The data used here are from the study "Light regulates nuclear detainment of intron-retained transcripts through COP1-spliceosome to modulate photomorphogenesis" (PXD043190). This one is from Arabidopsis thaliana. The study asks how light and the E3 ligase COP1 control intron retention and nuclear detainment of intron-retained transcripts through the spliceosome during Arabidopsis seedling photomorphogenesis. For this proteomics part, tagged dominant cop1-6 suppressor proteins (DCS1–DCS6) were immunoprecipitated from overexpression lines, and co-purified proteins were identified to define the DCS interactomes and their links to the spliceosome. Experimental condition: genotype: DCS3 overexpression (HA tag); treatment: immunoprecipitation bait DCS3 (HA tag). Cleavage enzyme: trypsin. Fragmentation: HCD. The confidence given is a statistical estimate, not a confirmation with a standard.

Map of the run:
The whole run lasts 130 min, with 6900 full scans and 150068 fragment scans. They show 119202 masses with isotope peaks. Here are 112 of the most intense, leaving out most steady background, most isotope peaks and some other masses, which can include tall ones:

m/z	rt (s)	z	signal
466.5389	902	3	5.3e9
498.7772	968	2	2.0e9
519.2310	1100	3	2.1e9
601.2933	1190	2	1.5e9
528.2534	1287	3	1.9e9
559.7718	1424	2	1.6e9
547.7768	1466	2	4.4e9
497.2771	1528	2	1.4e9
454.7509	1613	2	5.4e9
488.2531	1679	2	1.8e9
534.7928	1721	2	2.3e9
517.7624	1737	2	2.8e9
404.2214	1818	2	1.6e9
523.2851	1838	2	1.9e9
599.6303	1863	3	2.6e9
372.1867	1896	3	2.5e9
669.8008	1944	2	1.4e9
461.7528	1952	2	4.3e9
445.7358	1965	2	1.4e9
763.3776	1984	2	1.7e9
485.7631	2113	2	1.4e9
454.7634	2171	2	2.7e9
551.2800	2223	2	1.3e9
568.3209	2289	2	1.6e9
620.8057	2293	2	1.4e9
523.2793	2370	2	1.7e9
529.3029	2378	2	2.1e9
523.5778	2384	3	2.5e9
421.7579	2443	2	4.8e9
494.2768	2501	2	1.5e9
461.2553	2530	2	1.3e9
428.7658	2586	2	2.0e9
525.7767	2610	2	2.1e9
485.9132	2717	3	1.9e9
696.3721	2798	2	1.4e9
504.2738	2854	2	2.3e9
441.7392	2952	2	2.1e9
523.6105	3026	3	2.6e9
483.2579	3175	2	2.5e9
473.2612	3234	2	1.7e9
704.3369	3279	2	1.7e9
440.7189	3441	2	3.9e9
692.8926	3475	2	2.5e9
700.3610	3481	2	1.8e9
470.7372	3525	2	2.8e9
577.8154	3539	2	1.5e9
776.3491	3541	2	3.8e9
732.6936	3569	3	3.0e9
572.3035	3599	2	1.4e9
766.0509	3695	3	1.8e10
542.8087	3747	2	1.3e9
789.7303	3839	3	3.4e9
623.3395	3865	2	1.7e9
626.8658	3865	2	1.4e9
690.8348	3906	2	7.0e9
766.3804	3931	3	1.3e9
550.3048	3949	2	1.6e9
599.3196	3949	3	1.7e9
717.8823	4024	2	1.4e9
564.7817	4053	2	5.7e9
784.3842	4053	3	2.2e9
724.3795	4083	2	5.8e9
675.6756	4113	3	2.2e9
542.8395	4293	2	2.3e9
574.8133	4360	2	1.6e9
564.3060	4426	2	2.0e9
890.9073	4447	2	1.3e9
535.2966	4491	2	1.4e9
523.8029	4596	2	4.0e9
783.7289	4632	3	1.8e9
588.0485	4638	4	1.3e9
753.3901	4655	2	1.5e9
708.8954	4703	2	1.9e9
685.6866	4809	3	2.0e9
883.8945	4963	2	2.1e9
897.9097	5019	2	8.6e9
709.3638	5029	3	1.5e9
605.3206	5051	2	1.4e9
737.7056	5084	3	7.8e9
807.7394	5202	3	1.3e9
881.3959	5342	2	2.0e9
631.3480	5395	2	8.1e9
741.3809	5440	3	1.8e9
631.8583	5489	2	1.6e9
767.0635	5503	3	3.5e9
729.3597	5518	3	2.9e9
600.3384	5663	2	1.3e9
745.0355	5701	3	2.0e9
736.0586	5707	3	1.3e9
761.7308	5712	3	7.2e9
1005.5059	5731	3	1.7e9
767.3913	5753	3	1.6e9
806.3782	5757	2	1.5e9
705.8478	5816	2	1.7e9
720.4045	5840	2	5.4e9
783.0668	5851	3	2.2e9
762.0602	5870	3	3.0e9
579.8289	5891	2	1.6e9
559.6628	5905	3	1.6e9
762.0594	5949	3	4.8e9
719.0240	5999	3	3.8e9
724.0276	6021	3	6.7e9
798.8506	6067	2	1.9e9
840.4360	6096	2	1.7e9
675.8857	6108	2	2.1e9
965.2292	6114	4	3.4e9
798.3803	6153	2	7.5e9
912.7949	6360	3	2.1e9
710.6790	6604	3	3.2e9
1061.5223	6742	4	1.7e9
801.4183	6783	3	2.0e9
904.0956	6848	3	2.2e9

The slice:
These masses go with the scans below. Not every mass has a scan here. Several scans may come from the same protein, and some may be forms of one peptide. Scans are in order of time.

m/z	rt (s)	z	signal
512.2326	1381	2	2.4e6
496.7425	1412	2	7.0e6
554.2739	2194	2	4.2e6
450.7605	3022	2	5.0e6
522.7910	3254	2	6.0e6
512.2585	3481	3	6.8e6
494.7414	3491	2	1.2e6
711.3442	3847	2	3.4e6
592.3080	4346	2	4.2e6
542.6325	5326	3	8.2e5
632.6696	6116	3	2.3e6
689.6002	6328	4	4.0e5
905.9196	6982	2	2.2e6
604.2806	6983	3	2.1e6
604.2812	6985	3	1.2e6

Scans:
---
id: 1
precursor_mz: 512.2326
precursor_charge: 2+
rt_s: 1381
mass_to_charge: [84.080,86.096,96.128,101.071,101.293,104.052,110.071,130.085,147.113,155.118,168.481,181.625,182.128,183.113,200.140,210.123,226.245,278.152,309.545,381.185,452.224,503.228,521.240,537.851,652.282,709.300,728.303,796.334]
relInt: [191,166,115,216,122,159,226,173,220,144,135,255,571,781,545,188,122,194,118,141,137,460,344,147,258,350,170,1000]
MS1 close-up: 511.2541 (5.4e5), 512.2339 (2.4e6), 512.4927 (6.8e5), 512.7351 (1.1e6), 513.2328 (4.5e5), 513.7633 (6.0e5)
Peptide: QVSGMDQMK (confidence 99%)
Assignments:
y1: 147.11
y2: 278.15
y4: 521.24
y5: 652.28
y6: 709.30
y7: 796.33
b5: 503.23
y1-NH3: 130.09
b2-H2O: 210.12
b7-H2O: 728.30
a1: 101.07
a2: 200.14
Imm-K-NH3: 84.08
Imm-M: 104.05

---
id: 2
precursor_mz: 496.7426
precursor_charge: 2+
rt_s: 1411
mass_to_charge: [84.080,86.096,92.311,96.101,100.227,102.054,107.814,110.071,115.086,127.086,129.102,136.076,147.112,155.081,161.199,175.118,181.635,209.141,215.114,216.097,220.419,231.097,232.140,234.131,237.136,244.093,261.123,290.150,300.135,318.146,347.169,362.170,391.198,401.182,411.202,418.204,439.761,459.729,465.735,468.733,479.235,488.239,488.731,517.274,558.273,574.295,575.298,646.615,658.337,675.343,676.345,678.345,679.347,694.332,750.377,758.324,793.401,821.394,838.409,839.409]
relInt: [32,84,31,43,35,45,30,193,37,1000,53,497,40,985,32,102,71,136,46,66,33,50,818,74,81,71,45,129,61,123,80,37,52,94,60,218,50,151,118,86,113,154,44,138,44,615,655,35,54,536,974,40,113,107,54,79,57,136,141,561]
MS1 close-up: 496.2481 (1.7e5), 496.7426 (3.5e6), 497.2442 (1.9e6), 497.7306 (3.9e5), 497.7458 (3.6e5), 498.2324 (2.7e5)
Peptide: GPYTGVADGR (confidence 99%)
Assignments:
y1: 175.12
y2: 232.14
y3: 347.17
y4: 418.20
y5: 517.27
y6: 574.30
y7: 675.34
y8: 838.41
b2: 155.08
b3: 318.15
y2-NH3: 215.11
b3-H2O: 300.14
b4-H2O: 401.18
a2: 127.09
a3: 290.15
ADG internal: 244.09
PY internal: 261.12
PYT internal: 362.17
Imm-Y: 136.08

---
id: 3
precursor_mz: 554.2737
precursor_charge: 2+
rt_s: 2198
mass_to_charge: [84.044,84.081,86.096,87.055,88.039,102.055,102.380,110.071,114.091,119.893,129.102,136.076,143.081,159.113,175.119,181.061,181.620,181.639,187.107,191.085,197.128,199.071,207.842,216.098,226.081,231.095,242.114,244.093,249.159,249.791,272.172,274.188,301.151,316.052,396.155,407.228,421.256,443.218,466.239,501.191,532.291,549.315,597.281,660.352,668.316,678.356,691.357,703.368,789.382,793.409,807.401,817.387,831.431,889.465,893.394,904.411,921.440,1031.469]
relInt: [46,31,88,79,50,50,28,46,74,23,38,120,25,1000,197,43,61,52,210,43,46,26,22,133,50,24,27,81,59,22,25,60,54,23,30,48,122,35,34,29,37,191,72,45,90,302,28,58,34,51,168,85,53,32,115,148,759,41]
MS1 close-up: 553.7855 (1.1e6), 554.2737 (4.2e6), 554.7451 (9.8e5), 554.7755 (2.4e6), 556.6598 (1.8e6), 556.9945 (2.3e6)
Peptide: SVNEEQFVR (confidence 99%)
Assignments:
y1: 175.12
y2: 274.19
y3: 421.26
y4: 549.32
y5: 678.36
y6: 807.40
y7: 921.44
b2: 187.11
b3: 301.15
y4-NH3: 532.29
y5-H2O: 660.35
y6-H2O: 789.38
y7-NH3: 904.41
a2: 159.11
NE-CO internal: 216.10
NE-H2O internal: 226.08
NE internal: 244.09
NEEQ internal: 501.19
Imm-E-H2O: 84.04
Imm-N: 87.06
Imm-E: 102.06

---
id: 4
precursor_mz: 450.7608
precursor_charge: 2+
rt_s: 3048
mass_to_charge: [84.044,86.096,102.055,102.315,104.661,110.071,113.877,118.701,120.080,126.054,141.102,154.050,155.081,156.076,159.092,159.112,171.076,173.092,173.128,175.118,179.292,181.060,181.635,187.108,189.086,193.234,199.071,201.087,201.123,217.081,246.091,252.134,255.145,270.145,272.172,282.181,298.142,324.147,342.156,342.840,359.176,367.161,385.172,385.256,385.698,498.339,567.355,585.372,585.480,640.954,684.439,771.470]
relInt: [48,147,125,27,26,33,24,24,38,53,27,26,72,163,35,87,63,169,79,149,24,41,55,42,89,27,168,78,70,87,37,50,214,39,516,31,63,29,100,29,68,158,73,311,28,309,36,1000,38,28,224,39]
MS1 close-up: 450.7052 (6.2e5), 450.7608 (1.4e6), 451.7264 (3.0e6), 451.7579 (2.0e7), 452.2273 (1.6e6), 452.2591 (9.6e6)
Peptide: ESVSLIPR (confidence 99%)
Assignments:
y1: 175.12
y2: 272.17
y3: 385.26
y4: 498.34
y5: 585.37
y6: 684.44
y7: 771.47
b2: 217.08
y2-NH3: 255.15
y5-H2O: 567.36
b2-H2O: 199.07
b3-H2O: 298.14
b4-H2O: 385.17
a1: 102.06
a2: 189.09
SV-CO internal: 159.11
SL-CO internal: 173.13
SV internal: 187.11
SL internal: 201.12
Imm-E-H2O: 84.04
Imm-L/I: 86.10

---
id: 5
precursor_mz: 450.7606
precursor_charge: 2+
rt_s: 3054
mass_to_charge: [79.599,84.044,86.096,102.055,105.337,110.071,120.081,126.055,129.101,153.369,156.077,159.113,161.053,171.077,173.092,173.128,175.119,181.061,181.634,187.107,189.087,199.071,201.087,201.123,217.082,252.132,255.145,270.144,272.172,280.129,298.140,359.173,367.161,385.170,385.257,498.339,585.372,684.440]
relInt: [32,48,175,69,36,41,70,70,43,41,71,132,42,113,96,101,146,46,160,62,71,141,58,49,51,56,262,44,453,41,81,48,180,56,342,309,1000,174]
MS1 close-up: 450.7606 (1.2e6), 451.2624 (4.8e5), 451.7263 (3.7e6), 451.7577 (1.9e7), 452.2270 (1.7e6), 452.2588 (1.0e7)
Same precursor as scan 4 and at about the same time. Recurring here: that scan's b2, y1, y2, y3, y4, y5 and y6.
Peptide: ESVSLIPR (confidence 99%)
Assignments:
y1: 175.12
y2: 272.17
y3: 385.26
y4: 498.34
y5: 585.37
y6: 684.44
b2: 217.08
y2-NH3: 255.15
b2-H2O: 199.07
b3-H2O: 298.14
b4-H2O: 385.17
a1: 102.06
a2: 189.09
SV-CO internal: 159.11
SL-CO internal: 173.13
SV internal: 187.11
SL internal: 201.12
Imm-E-H2O: 84.04
Imm-L/I: 86.10

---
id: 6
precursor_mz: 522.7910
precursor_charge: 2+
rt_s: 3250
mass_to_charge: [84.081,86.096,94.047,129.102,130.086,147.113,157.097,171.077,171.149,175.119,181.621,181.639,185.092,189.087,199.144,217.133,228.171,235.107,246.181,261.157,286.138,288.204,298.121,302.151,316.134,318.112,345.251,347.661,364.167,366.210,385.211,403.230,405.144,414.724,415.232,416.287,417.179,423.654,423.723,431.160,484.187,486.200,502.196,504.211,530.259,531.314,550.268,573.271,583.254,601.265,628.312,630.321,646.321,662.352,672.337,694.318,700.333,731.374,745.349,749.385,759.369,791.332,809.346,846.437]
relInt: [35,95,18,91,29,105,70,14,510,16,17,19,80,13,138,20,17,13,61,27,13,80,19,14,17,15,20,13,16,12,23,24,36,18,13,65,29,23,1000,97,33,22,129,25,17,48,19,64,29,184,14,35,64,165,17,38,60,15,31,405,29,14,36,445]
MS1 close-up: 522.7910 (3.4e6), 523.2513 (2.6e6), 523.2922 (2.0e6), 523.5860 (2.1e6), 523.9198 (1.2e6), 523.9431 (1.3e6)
Peptide: VVPSMDAVVK (confidence 99%)
Assignments:
y1: 147.11
y2: 246.18
y3: 345.25
y4: 416.29
y5: 531.31
y6: 662.35
y7: 749.39
y8: 846.44
y8²⁺: 423.72
b2: 199.14
b7: 700.33
y1-H2O: 129.10
y1-NH3: 130.09
y2-H2O: 228.17
y7-H2O: 731.37
a2: 171.15
a7: 672.34
PS-CO internal: 157.10
PS internal: 185.09
DAV internal: 286.14
PSM-H2O internal: 298.12
PSM internal: 316.13
MDA internal: 318.11
DAVV internal: 385.21
SMDA internal: 405.14
MDAV internal: 417.18
PSMD internal: 431.16
PSMDA internal: 502.20
PSMDAV internal: 601.27
Imm-K-NH3: 84.08

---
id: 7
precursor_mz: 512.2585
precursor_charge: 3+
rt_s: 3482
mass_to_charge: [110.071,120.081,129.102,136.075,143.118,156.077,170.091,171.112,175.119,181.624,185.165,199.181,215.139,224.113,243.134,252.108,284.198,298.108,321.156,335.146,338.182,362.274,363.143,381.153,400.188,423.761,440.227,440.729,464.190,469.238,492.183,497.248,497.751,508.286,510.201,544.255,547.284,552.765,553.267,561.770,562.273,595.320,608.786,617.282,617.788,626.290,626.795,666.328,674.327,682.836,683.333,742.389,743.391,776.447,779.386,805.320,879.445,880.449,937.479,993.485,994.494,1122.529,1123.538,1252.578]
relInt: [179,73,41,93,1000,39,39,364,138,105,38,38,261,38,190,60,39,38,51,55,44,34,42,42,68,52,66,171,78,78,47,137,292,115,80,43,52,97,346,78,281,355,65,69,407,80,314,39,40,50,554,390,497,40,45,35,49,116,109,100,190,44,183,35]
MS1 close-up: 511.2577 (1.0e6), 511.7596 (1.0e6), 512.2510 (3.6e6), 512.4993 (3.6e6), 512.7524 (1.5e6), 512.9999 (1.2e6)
Peptide: AVLEEGGHFSGIYR (confidence 99%)
Assignments:
y1: 175.12
y2: 338.18
y4: 508.29
y5: 595.32
y6: 742.39
y7: 879.45
y7²⁺: 440.23
y9: 993.49
y9²⁺: 497.25
y10: 1122.53
y10²⁺: 561.77
y11²⁺: 626.29
y12²⁺: 682.84
b2: 171.11
b3: 284.20
y2-NH3: 321.16
y10-H2O²⁺: 552.77
y11-H2O²⁺: 617.28
y12-NH3²⁺: 674.33
a2: 143.12
LE-CO internal: 215.14
LE internal: 243.13
GGH internal: 252.11
EGGH internal: 381.15
Imm-H: 110.07
Imm-F: 120.08
Imm-Y: 136.08

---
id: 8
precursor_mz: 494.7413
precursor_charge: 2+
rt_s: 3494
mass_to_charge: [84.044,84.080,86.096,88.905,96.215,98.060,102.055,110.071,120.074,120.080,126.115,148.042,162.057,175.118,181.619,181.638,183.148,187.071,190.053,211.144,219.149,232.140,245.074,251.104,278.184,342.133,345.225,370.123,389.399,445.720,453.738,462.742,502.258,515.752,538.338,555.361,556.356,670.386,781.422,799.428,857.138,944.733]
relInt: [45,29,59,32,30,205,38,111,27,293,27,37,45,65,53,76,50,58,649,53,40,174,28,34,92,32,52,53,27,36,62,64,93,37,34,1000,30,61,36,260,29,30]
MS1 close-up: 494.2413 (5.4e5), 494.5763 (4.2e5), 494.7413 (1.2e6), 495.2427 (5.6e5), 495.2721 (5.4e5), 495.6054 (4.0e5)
Peptide: (ac)-M(ox)EDPLIGR (confidence 99%)
Assignments:
y1: 175.12
y2: 232.14
y3: 345.23
y5: 555.36
y5²⁺: 278.18
y6: 670.39
y7: 799.43
b1: 190.05
y5-NH3: 538.34
y7-H2O: 781.42
b3-CH4SO: 370.12
a1: 162.06
parent-CH4SO²⁺: 462.74
PL-CO internal: 183.15
PL internal: 211.14
Imm-E-H2O: 84.04
Imm-L/I: 86.10
Imm-E: 102.06

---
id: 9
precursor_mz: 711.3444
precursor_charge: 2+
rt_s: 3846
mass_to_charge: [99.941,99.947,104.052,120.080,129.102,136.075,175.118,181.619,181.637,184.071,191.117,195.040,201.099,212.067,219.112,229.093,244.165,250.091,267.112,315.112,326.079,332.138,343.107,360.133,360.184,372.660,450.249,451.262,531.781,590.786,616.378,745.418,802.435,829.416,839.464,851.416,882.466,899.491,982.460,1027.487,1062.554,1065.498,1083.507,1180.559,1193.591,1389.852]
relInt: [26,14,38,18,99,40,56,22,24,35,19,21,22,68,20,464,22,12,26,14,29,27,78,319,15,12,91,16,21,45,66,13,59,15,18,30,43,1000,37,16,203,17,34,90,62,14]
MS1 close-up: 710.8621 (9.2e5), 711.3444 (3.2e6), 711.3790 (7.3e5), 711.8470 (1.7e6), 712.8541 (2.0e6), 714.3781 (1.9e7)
Peptide: NNMYPGEGTGLLR (confidence 99%)
Assignments:
y1: 175.12
y6: 616.38
y7: 745.42
y8: 802.44
y9: 899.49
y9²⁺: 450.25
y10: 1062.55
y10²⁺: 531.78
y11: 1193.59
b2: 229.09
b3: 360.13
y9-NH3: 882.47
b2-NH3: 212.07
b3-NH3: 343.11
a2: 201.10
a3: 332.14
Imm-M: 104.05
Imm-Y: 136.08

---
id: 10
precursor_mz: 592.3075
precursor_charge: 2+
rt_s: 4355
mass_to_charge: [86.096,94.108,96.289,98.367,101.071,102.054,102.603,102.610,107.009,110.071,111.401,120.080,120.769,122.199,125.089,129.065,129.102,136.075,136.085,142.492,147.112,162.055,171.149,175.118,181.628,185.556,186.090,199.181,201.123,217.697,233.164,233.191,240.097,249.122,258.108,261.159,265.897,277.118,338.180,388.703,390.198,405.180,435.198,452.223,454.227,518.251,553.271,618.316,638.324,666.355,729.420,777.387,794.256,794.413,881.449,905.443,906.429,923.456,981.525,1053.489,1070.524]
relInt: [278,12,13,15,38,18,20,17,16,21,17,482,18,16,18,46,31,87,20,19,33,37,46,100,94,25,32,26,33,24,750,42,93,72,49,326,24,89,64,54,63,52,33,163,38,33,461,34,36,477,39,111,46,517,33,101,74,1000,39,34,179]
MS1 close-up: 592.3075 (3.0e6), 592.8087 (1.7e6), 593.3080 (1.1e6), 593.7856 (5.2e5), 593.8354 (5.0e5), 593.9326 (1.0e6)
Peptide: LFEQLTNYR (confidence 99%)
Assignments:
y1: 175.12
y2: 338.18
y3: 452.22
y4: 553.27
y5: 666.36
y6: 794.41
y7: 923.46
y8: 1070.52
b2: 261.16
b3: 390.20
y3-NH3: 435.20
y6-NH3: 777.39
y6-H2O²⁺: 388.70
y7-H2O: 905.44
y7-NH3: 906.43
y8-NH3: 1053.49
a2: 233.16
EQ-H2O internal: 240.10
FE-CO internal: 249.12
EQ internal: 258.11
FE internal: 277.12
Imm-L/I: 86.10
Imm-Q: 101.07
Imm-E: 102.05
Imm-F: 120.08
Imm-Y: 136.08

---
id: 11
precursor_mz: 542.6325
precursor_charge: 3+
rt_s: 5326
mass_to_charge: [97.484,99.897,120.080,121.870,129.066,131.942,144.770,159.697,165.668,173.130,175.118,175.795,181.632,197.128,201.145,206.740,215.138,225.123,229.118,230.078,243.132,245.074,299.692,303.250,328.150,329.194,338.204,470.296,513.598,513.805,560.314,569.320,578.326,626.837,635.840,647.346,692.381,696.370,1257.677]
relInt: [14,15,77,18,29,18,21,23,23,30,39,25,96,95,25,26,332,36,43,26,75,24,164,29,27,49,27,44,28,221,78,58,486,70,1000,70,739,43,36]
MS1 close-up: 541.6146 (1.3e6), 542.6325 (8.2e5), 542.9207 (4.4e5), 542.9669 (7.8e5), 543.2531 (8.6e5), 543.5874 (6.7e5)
Peptide: EIIDESLIDRIPGR (confidence 99%)
Assignments:
y1: 175.12
y3: 329.19
y5²⁺: 299.69
y9²⁺: 513.81
y10²⁺: 578.33
y11²⁺: 635.84
y12²⁺: 692.38
b2: 243.13
y6-NH3: 696.37
y10-H2O²⁺: 569.32
y11-H2O²⁺: 626.84
b2-H2O: 225.12
b3-H2O: 338.20
a2: 215.14
ID internal: 229.12
DE internal: 245.07

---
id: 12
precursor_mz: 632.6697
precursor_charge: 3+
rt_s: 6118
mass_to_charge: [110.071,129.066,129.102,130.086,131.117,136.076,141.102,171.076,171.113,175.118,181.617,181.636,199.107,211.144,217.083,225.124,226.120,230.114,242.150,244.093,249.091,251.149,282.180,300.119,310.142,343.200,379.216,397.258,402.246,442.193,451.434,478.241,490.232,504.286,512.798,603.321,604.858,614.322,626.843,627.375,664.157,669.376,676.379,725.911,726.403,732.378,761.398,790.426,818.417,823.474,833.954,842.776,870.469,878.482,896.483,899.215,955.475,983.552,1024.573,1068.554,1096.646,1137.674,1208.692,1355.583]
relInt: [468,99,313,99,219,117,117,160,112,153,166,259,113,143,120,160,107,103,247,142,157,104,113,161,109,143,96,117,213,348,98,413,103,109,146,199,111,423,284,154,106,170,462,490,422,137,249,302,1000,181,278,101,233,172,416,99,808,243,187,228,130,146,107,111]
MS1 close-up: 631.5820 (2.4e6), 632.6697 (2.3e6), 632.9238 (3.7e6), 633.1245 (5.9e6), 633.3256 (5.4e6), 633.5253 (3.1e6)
Peptide: AGTSEVVALLHGFPDNIR (confidence 99%)
Assignments:
y1: 175.12
y3: 402.25
y5: 614.32
y6: 761.40
y7: 818.42
y8: 955.48
y8²⁺: 478.24
y9: 1068.55
y11²⁺: 626.84
y12²⁺: 676.38
y13²⁺: 725.91
y14²⁺: 790.43
y15²⁺: 833.95
b2: 129.07
b3: 230.11
VA internal: 171.11
SE internal: 217.08
LH internal: 251.15
Imm-H: 110.07
Likely interfering peptide: LQTM(ox)EQQVHLQDELNEALKEEIQHLK/5 at m/z 632.92, with b2 242.15, b3 343.20, y3 397.26, b4 490.23, y7 896.48, y8 1024.57, y10 1208.69

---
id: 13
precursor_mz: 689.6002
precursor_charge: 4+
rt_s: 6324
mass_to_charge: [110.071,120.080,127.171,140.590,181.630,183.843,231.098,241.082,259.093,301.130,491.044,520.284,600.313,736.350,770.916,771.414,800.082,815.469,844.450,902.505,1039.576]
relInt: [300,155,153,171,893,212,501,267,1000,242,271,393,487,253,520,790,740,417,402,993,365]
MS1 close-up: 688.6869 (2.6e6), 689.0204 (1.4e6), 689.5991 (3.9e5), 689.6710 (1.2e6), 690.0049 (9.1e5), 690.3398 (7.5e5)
Peptide: EEVPSLFEHFPQIYHSALSQQLR (confidence 90%)
Assignments:
y7: 815.47
y8: 902.51
y9²⁺: 520.28
y13²⁺: 770.92
y14²⁺: 844.45
y20³⁺: 800.08
y20⁴⁺: 600.31
b2: 259.09
b2-H2O: 241.08
a2: 231.10
YH internal: 301.13
Imm-H: 110.07
Imm-F: 120.08
y13²⁺+i: 771.41

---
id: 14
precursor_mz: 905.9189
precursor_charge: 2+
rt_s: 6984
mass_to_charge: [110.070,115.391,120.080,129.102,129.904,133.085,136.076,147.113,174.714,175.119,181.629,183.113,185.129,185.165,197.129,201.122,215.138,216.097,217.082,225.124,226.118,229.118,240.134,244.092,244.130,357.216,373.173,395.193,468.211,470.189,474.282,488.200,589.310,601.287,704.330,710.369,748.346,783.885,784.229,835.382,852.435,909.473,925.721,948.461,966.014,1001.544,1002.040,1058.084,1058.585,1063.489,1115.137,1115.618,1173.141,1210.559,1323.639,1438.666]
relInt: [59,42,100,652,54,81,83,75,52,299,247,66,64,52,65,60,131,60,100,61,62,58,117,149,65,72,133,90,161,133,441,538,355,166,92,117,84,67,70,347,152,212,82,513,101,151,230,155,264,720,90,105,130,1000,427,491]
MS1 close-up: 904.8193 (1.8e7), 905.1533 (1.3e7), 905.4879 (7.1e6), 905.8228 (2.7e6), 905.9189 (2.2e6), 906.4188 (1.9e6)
Peptide: DEKDLFDIMDDWLR (confidence 99%)
Assignments:
y1: 175.12
y3: 474.28
y4: 589.31
y5: 704.33
y6: 835.38
y7: 948.46
y8: 1063.49
y9: 1210.56
y10: 1323.64
y11: 1438.67
y12²⁺: 783.89
b3: 373.17
b4: 488.20
b5: 601.29
b6: 748.35
b4-H2O: 470.19
a2: 217.08
DL-CO internal: 201.12
DL internal: 229.12
KD internal: 244.13
KDL internal: 357.22
Imm-F: 120.08

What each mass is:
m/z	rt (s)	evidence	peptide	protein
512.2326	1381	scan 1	QVSGMDQMK	TPC1
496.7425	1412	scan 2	GPYTGVADGR	SSL3
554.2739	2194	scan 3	SVNEEQFVR	MOS14
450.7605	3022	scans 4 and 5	ESVSLIPR	MOS14
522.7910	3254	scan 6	VVPSMDAVVK	DEGP9
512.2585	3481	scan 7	AVLEEGGHFSGIYR	VIP1 (or a close relative)
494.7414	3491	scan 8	(ac)-M(ox)EDPLIGR	TPC1
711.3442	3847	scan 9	NNMYPGEGTGLLR	VIP1 (or a close relative)
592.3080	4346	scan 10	LFEQLTNYR	TPC1
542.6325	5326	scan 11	EIIDESLIDRIPGR	RAPTOR1
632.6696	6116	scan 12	AGTSEVVALLHGFPDNIR	SSL3
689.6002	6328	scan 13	EEVPSLFEHFPQIYHSALSQQLR	TPC1
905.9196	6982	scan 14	DEKDLFDIMDDWLR	psbD
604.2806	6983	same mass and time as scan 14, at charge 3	DEKDLFDIMDDWLR	psbD
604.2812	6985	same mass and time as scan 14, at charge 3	DEKDLFDIMDDWLR	psbD

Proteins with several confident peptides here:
- Scans 1, 8, 10 and 13: 4 peptides of Two pore calcium channel protein 1 (TPC1, Q94KI8). These scans cover residues 1-8, 315-323, 350-358 and 402-424 of its 733 residues.
- Scans 2 and 12: 2 peptides of Protein STRICTOSIDINE SYNTHASE-LIKE 3 (SSL3, Q8VWF6). These scans cover residues 81-90 and 268-285 of its 390 residues.
- Scans 3, 4 and 5: 2 peptides of Transportin MOS14 (MOS14, Q8GUL2). These scans cover residues 824-832 and 886-893 of its 958 residues.
- Scans 7 and 9: 2 peptides of Inositol hexakisphosphate and diphosphoinositol-pentakisphosphate kinase VIP1 (VIP1, F4J8C6). These scans cover residues 453-466 and 520-532 of its 1050 residues. Each could also come from a close relative.